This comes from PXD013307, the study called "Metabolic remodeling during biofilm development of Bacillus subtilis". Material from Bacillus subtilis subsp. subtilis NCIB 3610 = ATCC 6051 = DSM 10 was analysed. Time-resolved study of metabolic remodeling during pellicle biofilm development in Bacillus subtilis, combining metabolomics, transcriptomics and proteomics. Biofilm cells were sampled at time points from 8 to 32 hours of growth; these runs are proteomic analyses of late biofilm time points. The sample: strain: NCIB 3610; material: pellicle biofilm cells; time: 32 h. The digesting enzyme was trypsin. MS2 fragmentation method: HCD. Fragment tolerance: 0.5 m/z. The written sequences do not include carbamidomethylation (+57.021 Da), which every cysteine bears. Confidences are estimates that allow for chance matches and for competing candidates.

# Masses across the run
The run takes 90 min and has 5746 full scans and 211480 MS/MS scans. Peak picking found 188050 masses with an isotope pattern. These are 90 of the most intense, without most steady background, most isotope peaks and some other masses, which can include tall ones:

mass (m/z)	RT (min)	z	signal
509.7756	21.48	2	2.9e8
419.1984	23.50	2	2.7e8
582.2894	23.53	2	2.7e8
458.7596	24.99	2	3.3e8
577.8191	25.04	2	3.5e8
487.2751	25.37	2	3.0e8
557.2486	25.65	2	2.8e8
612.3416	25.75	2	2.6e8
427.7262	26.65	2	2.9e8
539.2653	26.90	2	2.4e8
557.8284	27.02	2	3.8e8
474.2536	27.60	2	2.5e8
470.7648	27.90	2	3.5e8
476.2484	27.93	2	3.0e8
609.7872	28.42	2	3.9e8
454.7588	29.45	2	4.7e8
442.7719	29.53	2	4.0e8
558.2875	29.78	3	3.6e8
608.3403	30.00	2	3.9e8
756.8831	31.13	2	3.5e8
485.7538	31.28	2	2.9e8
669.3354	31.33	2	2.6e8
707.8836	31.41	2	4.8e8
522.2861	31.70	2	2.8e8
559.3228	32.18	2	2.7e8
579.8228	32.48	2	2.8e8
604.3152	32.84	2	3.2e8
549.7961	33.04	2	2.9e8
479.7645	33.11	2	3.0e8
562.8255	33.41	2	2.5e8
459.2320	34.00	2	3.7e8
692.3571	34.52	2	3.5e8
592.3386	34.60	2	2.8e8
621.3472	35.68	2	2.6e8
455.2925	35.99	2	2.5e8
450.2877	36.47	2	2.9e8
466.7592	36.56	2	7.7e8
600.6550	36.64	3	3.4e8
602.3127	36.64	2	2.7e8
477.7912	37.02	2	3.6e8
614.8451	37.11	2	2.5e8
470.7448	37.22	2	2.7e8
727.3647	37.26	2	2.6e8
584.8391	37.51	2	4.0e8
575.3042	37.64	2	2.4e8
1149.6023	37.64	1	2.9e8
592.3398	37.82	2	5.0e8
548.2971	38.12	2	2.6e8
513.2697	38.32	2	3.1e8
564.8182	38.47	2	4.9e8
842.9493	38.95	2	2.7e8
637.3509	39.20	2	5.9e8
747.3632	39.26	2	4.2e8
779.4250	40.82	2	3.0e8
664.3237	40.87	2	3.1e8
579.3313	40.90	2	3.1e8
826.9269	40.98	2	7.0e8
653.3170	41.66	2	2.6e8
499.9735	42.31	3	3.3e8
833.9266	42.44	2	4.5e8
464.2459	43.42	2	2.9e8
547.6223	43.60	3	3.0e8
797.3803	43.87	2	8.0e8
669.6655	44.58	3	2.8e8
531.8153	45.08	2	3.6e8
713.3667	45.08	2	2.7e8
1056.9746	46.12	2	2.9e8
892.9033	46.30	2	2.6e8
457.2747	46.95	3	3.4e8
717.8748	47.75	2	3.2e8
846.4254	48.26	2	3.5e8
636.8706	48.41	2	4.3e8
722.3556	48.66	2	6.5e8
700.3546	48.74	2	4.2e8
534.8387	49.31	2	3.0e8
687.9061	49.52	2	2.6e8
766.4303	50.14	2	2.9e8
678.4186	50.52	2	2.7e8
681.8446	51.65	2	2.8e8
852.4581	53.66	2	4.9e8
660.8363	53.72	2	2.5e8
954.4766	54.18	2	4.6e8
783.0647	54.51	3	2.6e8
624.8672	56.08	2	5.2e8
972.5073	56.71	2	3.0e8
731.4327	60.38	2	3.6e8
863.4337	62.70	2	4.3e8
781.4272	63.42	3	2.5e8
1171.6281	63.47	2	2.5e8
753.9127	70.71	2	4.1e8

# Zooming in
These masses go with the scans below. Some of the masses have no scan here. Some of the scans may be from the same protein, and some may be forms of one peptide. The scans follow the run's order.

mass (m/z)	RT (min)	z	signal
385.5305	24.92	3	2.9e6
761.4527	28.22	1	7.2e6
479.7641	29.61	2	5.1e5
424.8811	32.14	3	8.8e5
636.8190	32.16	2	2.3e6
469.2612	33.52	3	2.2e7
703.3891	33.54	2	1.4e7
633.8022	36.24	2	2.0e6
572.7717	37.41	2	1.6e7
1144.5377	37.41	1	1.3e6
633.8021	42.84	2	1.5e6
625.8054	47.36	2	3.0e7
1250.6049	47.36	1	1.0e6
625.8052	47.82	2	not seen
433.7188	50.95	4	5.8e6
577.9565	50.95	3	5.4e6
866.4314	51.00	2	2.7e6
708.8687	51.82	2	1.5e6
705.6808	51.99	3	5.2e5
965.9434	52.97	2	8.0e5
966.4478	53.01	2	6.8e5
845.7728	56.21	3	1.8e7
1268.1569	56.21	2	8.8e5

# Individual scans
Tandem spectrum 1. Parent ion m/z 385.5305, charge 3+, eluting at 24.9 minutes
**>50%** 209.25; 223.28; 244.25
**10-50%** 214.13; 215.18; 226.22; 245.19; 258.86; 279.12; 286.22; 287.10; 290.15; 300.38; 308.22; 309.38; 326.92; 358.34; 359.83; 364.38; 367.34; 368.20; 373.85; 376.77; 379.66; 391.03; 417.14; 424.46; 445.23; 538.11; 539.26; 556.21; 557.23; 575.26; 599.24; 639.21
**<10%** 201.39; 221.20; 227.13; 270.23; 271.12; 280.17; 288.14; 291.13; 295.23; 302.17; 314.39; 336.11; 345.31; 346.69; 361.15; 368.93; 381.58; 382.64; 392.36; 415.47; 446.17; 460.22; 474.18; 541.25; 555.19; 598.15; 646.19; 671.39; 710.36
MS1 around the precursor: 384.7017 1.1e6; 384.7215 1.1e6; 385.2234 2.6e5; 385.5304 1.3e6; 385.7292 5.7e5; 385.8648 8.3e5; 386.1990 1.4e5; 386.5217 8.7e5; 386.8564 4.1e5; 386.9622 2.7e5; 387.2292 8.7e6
Explained peaks: no assignments
Best match: no confident match

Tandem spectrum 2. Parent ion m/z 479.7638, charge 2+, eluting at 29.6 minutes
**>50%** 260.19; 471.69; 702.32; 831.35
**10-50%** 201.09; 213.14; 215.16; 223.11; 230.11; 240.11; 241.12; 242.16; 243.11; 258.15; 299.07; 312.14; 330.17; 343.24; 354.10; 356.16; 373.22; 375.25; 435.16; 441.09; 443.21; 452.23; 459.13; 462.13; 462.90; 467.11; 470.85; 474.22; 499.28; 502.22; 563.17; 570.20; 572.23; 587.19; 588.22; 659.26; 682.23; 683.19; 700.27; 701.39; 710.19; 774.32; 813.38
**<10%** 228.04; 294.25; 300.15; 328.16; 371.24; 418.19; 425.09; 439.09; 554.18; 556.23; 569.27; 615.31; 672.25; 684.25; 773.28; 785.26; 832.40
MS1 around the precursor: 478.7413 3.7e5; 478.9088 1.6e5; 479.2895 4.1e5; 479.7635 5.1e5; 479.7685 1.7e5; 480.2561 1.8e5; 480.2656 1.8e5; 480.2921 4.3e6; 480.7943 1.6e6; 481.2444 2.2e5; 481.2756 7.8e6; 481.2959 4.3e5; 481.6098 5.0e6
Explained peaks:
- 230.11: a2
- 240.11: b2-H2O
- 243.11: y2-NH3
- 258.15: b2
- 260.19: y2
- 294.25: y5^2+
- 354.10: b3-H2O
- 375.25: y3
- 470.85: parent-H2O^2+
- 471.69: parent-NH3^2+
- 474.22: y4
- 701.39: y6
Best match: EQNLVDIK
ID confidence: very likely
Competing matches: IADAAGAEIK [long shot]
The evidence is split between these peptides.

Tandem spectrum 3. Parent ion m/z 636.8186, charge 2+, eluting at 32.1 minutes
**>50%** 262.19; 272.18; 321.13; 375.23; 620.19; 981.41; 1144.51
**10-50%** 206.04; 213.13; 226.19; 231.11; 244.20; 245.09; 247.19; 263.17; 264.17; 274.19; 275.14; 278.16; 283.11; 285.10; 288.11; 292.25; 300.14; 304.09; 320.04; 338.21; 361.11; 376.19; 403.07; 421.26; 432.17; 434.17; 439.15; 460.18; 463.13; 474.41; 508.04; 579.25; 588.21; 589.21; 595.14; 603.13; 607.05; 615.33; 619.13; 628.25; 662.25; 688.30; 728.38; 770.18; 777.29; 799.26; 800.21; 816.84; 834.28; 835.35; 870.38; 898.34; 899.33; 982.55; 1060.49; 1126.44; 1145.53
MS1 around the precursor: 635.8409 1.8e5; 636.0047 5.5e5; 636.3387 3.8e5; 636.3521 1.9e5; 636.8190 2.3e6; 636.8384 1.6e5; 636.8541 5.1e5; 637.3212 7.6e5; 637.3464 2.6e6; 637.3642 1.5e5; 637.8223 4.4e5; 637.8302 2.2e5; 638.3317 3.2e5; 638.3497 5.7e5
Explained peaks:
- 262.19: y2
- 264.17: a2
- 274.19: b2-H2O
- 292.25: b2
- 375.23: y3
- 376.19: y3 M+1
- 421.26: b3-H2O
- 439.15: b3
- 474.41: y4
- 662.25: y6
- 777.29: y7
- 799.26: b7
- 800.21: b7 M+1
- 834.28: y8
- 835.35: y8 M+1
- 898.34: b8
- 899.33: b8 M+1
- 981.41: y9
- 982.55: y9 M+1
- 1126.44: b10
- 1144.51: y10
- 1145.53: y10 M+1
Best match: KYFGDGMVIDK
ID confidence: near certain
Competing matches: none

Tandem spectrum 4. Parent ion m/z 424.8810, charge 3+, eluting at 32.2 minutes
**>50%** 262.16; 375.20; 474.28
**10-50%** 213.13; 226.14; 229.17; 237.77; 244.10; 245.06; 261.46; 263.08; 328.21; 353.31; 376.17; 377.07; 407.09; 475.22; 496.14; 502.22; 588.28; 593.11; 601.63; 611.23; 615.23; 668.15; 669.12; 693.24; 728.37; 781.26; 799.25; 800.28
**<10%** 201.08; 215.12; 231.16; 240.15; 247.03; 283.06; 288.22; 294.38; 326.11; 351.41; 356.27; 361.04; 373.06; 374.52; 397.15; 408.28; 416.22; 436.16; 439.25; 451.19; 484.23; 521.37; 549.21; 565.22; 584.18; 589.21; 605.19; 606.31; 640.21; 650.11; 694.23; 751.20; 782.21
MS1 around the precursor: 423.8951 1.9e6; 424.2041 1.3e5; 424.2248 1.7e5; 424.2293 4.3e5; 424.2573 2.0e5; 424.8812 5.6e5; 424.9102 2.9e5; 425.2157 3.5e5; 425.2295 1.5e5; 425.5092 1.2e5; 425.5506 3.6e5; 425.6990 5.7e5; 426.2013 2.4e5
Same neutral mass as scan 3, at another charge and at about the same time. Shared peaks include scan 3's b3, b7, y2, y3 and y4.
Explained peaks:
- 237.77: y4^2+
- 244.10: y2-H2O
- 262.16: y2
- 375.20: y3
- 376.17: y3 M+1
- 439.25: b3
- 474.28: y4
- 475.22: y4 M+1
- 496.14: b4
- 588.28: y5-NH3
- 605.19: y5
- 611.23: b5
- 668.15: b6
- 669.12: b6 M+1
- 781.26: b7-H2O
- 782.21: b7-H2O M+1
- 799.25: b7
- 800.28: b7 M+1
Best match: KYFGDGMVIDK
ID confidence: near certain
Competing matches: none

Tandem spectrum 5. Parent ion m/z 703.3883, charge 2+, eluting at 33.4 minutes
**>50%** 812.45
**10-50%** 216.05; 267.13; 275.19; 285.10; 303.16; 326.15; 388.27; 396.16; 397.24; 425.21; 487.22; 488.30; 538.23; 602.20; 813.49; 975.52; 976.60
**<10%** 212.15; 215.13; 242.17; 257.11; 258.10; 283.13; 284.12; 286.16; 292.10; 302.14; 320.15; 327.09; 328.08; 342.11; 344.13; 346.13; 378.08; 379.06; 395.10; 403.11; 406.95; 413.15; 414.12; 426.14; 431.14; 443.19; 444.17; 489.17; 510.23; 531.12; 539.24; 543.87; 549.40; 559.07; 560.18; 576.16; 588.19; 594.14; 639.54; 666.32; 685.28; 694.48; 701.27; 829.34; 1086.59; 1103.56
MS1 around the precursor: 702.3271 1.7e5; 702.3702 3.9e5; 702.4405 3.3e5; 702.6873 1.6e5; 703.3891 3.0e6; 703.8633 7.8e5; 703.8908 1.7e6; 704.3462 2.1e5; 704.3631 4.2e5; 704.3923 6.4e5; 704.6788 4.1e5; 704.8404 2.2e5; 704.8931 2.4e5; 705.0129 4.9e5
Explained peaks:
- 216.05: b3
- 257.11: y2-H2O
- 275.19: y2
- 285.10: b4-H2O
- 303.16: b4
- 388.27: y3
- 403.11: a5
- 406.95: y7^2+
- 413.15: b5-H2O
- 431.14: b5
- 487.22: y4
- 576.16: b6-H2O
- 594.14: b6
- 602.20: y5
- 694.48: parent-H2O^2+
- 812.45: y7
- 813.49: y7 M+1
- 975.52: y8
- 976.60: y8 M+1
- 1086.59: y9-NH3
Best match: AGSSQYPIDVLKK
ID confidence: near certain
Competing matches: none

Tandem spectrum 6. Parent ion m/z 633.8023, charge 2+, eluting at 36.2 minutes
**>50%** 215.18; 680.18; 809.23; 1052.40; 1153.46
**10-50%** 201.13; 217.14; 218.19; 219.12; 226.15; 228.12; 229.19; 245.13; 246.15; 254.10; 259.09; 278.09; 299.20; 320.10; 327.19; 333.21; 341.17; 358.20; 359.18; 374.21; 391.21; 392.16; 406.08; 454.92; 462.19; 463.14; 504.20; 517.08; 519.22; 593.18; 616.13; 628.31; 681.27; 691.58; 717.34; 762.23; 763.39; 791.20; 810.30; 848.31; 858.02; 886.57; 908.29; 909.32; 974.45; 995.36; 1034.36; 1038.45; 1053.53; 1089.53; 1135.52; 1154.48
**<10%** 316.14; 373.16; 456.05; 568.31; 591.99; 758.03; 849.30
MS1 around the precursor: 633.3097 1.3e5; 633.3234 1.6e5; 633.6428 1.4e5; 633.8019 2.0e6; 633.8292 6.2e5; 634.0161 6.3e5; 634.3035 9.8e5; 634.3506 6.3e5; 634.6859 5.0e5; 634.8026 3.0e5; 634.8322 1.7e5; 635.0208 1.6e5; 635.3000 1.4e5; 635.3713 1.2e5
Explained peaks:
- 201.13: a2
- 229.19: b2
- 278.09: y2
- 358.20: b3
- 374.21: y3-NH3
- 391.21: y3
- 392.16: y3 M+1
- 504.20: y4
- 762.23: y6
- 1038.45: y8
- 1153.46: y9
- 1154.48: y9 M+1
Best match: LDEM[+15.9949]EELLMK
ID confidence: near certain
Competing matches: none

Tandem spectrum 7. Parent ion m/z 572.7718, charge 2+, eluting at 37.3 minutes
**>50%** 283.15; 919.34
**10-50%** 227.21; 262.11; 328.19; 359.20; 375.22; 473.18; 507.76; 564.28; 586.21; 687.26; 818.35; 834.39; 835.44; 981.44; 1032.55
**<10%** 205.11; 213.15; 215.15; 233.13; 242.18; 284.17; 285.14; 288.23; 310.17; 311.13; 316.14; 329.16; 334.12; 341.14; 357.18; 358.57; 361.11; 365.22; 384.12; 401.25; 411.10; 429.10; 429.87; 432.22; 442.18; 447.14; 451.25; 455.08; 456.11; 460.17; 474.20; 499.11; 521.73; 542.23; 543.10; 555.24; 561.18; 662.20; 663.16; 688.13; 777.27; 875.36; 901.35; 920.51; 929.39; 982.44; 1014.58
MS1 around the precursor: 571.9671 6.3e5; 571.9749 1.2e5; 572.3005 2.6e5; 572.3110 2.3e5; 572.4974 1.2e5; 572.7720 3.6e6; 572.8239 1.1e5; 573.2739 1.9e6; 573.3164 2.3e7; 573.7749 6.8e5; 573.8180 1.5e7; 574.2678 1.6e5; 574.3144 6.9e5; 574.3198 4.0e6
Against scan 4, the neutral mass is about 128.09 Da lighter. Shared peaks include scan 4's y2 and y3. Shifted by that mass: that scan's b3 to 311.13 (b2 here).
Explained peaks:
- 262.11: y2
- 283.15: a2
- 311.13: b2
- 357.18: y3-H2O
- 375.22: y3
- 455.08: a4
- 662.20: y6
- 663.16: y6 M+1
- 777.27: y7
- 834.39: y8
- 835.44: y8 M+1
- 981.44: y9
- 982.44: y9 M+1
Best match: YFGDGMVIDK
ID confidence: near certain
Competing matches: none

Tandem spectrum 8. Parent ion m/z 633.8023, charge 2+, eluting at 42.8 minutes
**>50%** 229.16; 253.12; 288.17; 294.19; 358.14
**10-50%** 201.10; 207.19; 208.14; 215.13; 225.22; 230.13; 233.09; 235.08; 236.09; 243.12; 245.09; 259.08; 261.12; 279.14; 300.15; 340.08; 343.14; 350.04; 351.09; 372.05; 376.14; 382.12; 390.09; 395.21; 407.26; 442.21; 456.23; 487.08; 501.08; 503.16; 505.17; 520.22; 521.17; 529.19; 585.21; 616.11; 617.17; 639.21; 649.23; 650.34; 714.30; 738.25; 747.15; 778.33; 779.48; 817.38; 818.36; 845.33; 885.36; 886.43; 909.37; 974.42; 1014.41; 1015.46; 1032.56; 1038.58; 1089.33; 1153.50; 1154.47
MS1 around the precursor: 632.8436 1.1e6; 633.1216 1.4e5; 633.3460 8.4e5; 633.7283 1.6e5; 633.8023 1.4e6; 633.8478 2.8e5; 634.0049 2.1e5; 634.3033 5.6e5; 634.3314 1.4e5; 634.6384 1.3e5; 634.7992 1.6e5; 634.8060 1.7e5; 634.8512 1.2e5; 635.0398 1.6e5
The same precursor as scan 6, but 7 min later. A modification may sit on another residue here, which would move the fragments between the two sites. Recurring here: that scan's b2, b3, y8 and y9.
Explained peaks:
- 201.10: a2
- 229.16: b2
- 294.19: y2
- 340.08: b3-H2O
- 358.14: b3
- 390.09: y3-NH3 or y6^2+
- 407.26: y3
- 520.22: y4
- 521.17: y4 M+1
- 649.23: y5
- 650.34: y5 M+1
- 747.15: b6
- 778.33: y6
- 779.48: y6 M+1
- 909.37: y7
- 1038.58: y8
- 1153.50: y9
- 1154.47: y9 M+1
Best match: LDEMEELLM[+15.9949]K
ID confidence: near certain
Competing matches: none

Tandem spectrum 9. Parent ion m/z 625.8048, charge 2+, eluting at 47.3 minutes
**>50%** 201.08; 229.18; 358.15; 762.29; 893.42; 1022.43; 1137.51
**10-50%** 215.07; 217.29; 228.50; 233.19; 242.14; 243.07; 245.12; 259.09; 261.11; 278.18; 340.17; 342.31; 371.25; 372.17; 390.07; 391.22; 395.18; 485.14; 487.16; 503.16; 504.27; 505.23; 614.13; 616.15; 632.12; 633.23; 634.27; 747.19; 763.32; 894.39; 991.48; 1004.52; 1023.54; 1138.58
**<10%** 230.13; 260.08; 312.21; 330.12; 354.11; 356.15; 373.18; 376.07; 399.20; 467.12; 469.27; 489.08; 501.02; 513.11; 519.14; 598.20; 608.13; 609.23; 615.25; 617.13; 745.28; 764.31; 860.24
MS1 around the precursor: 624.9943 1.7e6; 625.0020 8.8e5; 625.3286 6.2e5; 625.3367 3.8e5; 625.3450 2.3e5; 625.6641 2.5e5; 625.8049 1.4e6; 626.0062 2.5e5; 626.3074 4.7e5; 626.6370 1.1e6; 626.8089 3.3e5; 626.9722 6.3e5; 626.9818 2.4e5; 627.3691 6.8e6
Relative to scan 6, the neutral mass is about 15.99 Da lighter. The peaks in common include scan 6's b2, b3, y2, y3, y4 and y6. Shifted by that mass: scan 6's y8 to 1022.43, y9 to 1137.51.
Explained peaks:
- 201.08: a2
- 229.18: b2
- 261.11: y2-NH3
- 278.18: y2
- 330.12: a3
- 340.17: b3-H2O
- 358.15: b3
- 391.22: y3
- 489.08: b4
- 504.27: y4
- 505.23: y4 M+1
- 633.23: y5
- 747.19: b6
- 762.29: y6
- 763.32: y6 M+1
- 860.24: b7
- 893.42: y7
- 894.39: y7 M+1
- 1022.43: y8
- 1023.54: y8 M+1
- 1137.51: y9
- 1138.58: y9 M+1
Best match: LDEMEELLMK
ID confidence: near certain
Competing matches: none

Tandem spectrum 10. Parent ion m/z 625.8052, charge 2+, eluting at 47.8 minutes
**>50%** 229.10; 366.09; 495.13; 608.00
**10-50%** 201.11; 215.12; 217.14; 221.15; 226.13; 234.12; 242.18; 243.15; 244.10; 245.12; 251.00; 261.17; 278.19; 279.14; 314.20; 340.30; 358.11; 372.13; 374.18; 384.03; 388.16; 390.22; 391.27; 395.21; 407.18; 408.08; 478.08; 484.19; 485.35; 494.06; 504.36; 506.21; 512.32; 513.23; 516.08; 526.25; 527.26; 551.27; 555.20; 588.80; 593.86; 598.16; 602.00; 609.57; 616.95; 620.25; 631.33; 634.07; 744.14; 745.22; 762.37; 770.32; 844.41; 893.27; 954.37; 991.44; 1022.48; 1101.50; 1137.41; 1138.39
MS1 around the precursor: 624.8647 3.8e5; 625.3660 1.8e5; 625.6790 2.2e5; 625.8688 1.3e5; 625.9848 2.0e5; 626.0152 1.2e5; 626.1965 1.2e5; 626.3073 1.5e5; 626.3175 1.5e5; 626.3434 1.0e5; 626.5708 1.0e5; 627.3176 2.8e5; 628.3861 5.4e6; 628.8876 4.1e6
The same precursor as scan 9. Recurring here: scan 9's b3, y2, y3, y4, y6, y7, y8 and y9.
Explained peaks:
- 201.11: a2
- 229.10: b2
- 278.19: y2
- 340.30: b3-H2O
- 358.11: b3
- 374.18: y3-NH3
- 391.27: y3
- 504.36: y4
- 616.95: parent-H2O^2+
- 762.37: y6
- 893.27: y7
- 1022.48: y8
- 1137.41: y9
- 1138.39: y9 M+1
Best match: LDEMEELLMK
ID confidence: near certain
Competing matches: none

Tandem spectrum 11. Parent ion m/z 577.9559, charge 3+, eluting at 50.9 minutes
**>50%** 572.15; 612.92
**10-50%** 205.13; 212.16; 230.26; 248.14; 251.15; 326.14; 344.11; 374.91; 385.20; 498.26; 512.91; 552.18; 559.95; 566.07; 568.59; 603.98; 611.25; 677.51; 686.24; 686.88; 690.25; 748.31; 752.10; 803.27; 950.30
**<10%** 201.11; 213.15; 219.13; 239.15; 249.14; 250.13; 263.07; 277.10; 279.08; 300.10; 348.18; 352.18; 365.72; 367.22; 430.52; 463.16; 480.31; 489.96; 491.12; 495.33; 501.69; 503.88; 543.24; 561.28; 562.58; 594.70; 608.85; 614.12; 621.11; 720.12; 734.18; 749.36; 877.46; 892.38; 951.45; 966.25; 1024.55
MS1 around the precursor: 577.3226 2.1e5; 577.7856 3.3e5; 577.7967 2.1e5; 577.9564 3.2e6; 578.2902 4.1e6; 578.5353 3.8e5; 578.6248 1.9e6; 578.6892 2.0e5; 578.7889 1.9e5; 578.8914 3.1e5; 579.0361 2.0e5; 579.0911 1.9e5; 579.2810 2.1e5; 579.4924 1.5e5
Explained peaks:
- 212.16: b2-H2O
- 230.26: b2 or y2-H2O
- 248.14: y2
- 344.11: b3-NH3
- 367.22: y3-H2O
- 374.91: y6^2+
- 385.20: y3
- 498.26: y4
- 512.91: y8^2+
- 552.18: b9-H2O^2+
- 572.15: parent-H2O^3+
- 603.98: y10-H2O^2+
- 608.85: b10-H2O^2+
- 611.25: y5
- 612.92: y10^2+
- 677.51: y11-H2O^2+
- 686.24: y11^2+
- 690.25: b6-H2O
- 748.31: y6
- 749.36: y6 M+1
- 752.10: y12^2+
- 877.46: y7
- 1024.55: y8
Best match: QTMFAEFEHLIHTK
ID confidence: near certain
Competing matches: none

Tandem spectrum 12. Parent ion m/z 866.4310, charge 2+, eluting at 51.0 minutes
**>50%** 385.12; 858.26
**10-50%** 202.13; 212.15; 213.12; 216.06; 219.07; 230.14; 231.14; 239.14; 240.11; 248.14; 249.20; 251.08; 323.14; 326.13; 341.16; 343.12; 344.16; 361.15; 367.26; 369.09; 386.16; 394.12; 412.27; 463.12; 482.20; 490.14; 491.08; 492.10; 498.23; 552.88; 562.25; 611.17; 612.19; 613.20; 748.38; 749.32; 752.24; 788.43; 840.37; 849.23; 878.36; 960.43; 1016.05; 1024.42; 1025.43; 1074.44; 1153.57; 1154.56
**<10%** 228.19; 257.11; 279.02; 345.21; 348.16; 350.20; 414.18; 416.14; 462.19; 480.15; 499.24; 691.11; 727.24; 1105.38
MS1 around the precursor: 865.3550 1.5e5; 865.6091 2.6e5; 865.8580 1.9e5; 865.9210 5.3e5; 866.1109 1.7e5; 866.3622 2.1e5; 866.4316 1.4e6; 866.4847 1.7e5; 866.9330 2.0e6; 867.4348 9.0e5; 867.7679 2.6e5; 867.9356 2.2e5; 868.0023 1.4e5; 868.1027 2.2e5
Same neutral mass as scan 11, at another charge and at about the same time. Recurring here: scan 11's y2, y3, y4, y6 and y8.
Explained peaks:
- 202.13: a2
- 212.15: b2-H2O
- 230.14: b2
- 248.14: y2
- 343.12: b3-H2O
- 344.16: b3-NH3
- 361.15: b3
- 385.12: y3
- 386.16: y3 M+1
- 480.15: a4
- 490.14: b4-H2O
- 491.08: b4-NH3
- 492.10: b4-NH3 M+1
- 498.23: y4
- 499.24: y4 M+1
- 562.25: b5-NH3
- 748.38: y6
- 749.32: y6 M+1
- 858.26: parent-NH3^2+
- 1024.42: y8
- 1153.57: y9
Best match: QTMFAEFEHLIHTK
ID confidence: near certain
Competing matches: none

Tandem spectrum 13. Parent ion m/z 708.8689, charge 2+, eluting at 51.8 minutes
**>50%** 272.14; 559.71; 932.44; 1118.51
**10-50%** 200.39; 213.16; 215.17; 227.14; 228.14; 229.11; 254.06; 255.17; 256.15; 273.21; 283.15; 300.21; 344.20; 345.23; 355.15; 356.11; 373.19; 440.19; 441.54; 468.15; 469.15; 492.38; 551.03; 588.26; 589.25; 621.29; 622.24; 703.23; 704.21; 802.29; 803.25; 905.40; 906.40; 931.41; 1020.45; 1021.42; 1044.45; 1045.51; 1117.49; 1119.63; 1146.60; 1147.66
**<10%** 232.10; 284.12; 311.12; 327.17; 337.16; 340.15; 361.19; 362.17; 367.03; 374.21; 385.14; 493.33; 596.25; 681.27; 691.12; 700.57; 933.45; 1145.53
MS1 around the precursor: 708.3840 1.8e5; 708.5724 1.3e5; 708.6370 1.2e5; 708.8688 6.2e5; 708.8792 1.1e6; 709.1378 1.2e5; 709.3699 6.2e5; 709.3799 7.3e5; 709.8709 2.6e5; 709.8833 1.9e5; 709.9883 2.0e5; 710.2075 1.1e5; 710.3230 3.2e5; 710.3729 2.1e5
Explained peaks: no assignments
Best match: not identified

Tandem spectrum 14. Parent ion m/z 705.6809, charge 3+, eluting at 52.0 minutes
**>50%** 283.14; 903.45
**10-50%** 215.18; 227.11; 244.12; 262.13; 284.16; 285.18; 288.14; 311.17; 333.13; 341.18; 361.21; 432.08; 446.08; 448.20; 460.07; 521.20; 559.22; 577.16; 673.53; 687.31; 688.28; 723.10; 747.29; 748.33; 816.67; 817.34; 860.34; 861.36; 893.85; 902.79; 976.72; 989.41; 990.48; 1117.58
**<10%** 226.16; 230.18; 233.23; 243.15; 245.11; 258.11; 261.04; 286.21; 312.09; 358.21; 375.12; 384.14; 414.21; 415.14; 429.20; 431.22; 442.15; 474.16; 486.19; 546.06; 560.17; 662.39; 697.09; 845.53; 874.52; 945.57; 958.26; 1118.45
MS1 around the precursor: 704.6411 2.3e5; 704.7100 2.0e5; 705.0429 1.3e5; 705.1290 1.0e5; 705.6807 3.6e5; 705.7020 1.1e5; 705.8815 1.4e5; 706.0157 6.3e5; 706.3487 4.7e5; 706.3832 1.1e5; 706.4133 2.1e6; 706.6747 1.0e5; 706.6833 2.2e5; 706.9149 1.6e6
Explained peaks:
- 262.13: y2
- 283.14: a2
- 311.17: b2
- 442.15: b8^2+
- 448.20: y3
- 559.22: y9^2+ or y4-H2O
- 577.16: y4
- 673.53: y11^2+
- 723.10: y12^2+
- 747.29: y6
- 748.33: y6 M+1
- 817.34: y14^2+
- 860.34: y7
- 861.36: y7 M+1
- 874.52: y15^2+
- 903.45: y16^2+
- 976.72: y17^2+
- 989.41: y8
- 990.48: y8 M+1
- 1117.58: y9
- 1118.45: y9 M+1
Best match: YFGDGMVIDKEIGLEWSR
ID confidence: near certain
Competing matches: none

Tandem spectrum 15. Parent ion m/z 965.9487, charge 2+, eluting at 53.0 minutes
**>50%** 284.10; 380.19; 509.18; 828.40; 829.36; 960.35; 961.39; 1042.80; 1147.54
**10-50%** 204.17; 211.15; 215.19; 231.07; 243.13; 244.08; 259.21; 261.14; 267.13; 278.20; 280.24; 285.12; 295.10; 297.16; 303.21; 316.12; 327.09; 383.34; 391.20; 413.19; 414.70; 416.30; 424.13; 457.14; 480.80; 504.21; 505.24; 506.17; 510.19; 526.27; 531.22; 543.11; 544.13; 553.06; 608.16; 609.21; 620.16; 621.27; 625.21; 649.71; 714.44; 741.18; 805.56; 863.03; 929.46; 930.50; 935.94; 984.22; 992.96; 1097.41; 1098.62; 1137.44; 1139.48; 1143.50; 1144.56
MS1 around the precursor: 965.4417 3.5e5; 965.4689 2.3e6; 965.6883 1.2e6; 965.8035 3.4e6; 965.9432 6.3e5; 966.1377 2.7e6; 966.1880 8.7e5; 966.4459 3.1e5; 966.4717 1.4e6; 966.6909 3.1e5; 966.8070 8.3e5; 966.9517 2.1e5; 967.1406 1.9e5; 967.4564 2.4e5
Compared with scan 6, this peptide measures about 664.29 Da heavier. Recurring here: scan 6's y2, y3 and y4.
Explained peaks:
- 261.14: y2-NH3
- 267.13: a2
- 278.20: y2
- 295.10: b2
- 391.20: y3
- 424.13: b3
- 504.21: y4
- 553.06: b4
- 714.44: b11^2+
- 1137.44: y9
Best match: M[+15.9949]FEEKLDEMEELLMK
ID confidence: very likely
Competing matches: none

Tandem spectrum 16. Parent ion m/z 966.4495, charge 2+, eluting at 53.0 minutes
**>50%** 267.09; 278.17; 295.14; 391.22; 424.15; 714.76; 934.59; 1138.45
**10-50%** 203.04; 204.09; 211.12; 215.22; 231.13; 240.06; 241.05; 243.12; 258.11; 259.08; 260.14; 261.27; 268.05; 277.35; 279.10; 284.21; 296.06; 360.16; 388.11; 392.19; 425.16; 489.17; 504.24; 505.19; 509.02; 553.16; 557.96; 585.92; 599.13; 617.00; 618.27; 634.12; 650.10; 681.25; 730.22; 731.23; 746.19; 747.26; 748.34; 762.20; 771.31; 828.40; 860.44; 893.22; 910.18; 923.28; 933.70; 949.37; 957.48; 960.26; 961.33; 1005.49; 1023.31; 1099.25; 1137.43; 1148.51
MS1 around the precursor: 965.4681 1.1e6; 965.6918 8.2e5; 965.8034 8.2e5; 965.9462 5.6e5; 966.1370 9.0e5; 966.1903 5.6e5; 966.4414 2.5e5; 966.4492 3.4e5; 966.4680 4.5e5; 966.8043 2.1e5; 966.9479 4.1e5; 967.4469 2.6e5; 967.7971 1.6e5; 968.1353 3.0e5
Explained peaks:
- 267.09: a2
- 278.17: y2
- 295.14: b2
- 391.22: y3
- 392.19: y3 M+1
- 424.15: b3
- 504.24: y4
- 553.16: b4
- 681.25: b5
- 1005.49: y8-NH3
- 1137.43: y9
Best match: M[+15.9949]FEEKLDEMEELLMK as its M+1 isotope
ID confidence: near certain
Competing matches: none

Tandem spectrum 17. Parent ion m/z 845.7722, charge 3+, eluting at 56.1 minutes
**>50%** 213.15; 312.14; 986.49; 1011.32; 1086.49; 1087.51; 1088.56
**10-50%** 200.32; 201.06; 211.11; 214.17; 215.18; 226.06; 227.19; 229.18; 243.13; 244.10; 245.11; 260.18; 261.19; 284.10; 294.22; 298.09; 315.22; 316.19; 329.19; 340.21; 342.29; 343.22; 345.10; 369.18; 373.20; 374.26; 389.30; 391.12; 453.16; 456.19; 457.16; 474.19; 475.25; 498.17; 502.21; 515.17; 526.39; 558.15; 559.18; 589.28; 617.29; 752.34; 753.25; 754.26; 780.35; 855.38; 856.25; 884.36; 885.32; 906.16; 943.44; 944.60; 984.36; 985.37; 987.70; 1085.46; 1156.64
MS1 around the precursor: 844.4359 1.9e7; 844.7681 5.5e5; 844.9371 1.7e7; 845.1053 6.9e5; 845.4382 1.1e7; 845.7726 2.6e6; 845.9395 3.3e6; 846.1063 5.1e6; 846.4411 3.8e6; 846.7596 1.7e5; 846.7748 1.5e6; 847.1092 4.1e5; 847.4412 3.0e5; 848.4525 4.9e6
Explained peaks:
- 329.19: b3
- 369.18: b4-NH3
- 389.30: y3
- 498.17: b5-NH3
- 502.21: y4
- 515.17: b5
- 617.29: y5
- 780.35: y6
- 855.38: y14^2+
- 906.16: y15^2+
- 943.44: y7
- 944.60: y7 M+1
- 1011.32: y17^2+
- 1156.64: y9
Best match: AQEGEPLTPELLTNVYYDLNKK
ID confidence: near certain
Competing matches: none

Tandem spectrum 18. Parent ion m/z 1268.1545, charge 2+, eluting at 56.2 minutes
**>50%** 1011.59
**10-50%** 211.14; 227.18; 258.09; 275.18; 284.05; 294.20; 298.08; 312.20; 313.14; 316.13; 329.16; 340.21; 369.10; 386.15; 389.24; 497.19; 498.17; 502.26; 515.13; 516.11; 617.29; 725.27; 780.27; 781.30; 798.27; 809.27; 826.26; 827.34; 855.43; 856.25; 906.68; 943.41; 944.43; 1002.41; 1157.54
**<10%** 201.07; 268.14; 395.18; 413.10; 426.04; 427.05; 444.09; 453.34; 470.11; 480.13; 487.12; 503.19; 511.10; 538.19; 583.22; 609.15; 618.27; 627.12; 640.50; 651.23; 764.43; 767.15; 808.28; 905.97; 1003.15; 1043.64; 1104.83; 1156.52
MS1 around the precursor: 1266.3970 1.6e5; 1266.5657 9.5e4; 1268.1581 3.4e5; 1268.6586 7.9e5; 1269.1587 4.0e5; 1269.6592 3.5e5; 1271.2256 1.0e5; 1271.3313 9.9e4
Same neutral mass as scan 17, at another charge and at about the same time. The peaks in common include scan 17's y3, y4, y5, y6, y7, y9, y14^2+ and y15^2+.
Explained peaks:
- 258.09: y2-NH3
- 275.18: y2
- 312.20: b3-NH3
- 329.16: b3
- 369.10: b4-NH3
- 386.15: b4
- 389.24: y3
- 487.12: a5
- 497.19: b5-H2O
- 498.17: b5-NH3
- 502.26: y4
- 503.19: y4 M+1
- 515.13: b5
- 516.11: b5 M+1
- 617.29: y5
- 618.27: y5 M+1
- 725.27: b7
- 780.27: y6
- 808.28: b8-H2O
- 809.27: b8-NH3
- 826.26: b8
- 827.34: b8 M+1
- 855.43: y14^2+
- 905.97: y15^2+
- 943.41: y7
- 1156.52: y9
Best match: AQEGEPLTPELLTNVYYDLNKK
ID confidence: near certain
Competing matches: none

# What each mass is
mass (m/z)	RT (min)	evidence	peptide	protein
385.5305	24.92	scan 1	unknown	-
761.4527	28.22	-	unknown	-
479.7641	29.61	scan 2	EQNLVDIK	-
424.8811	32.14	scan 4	KYFGDGMVIDK	pepF
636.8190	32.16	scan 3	KYFGDGMVIDK	pepF
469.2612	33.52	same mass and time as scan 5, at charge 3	AGSSQYPIDVLKK	pepF
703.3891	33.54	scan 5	AGSSQYPIDVLKK	pepF
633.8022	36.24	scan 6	LDEM[+15.9949]EELLMK	pepF
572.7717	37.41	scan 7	YFGDGMVIDK	pepF
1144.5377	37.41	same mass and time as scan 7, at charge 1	YFGDGMVIDK	pepF
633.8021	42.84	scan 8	LDEMEELLM[+15.9949]K	pepF
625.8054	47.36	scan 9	LDEMEELLMK	pepF
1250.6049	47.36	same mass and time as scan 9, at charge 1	LDEMEELLMK	pepF
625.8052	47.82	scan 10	LDEMEELLMK	pepF
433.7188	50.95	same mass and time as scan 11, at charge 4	QTMFAEFEHLIHTK	pepF
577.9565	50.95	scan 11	QTMFAEFEHLIHTK	pepF
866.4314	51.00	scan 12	QTMFAEFEHLIHTK	pepF
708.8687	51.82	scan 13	unknown	-
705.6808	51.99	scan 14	YFGDGMVIDKEIGLEWSR	pepF
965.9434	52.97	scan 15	M[+15.9949]FEEKLDEMEELLMK	pepF
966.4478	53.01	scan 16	M[+15.9949]FEEKLDEMEELLMK as its M+1 isotope	pepF
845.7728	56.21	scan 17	AQEGEPLTPELLTNVYYDLNKK	pepF
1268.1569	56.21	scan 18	AQEGEPLTPELLTNVYYDLNKK	pepF

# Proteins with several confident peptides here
- Scans 3, 4, 5, 6, 7, 8, 9, 10, 11, 12, 14, 15, 16, 17 and 18: 8 peptides of Oligopeptidase PepF (pepF, O31605). These scans cover residues 526-579, 623-635 and 652-666 of its 670 residues.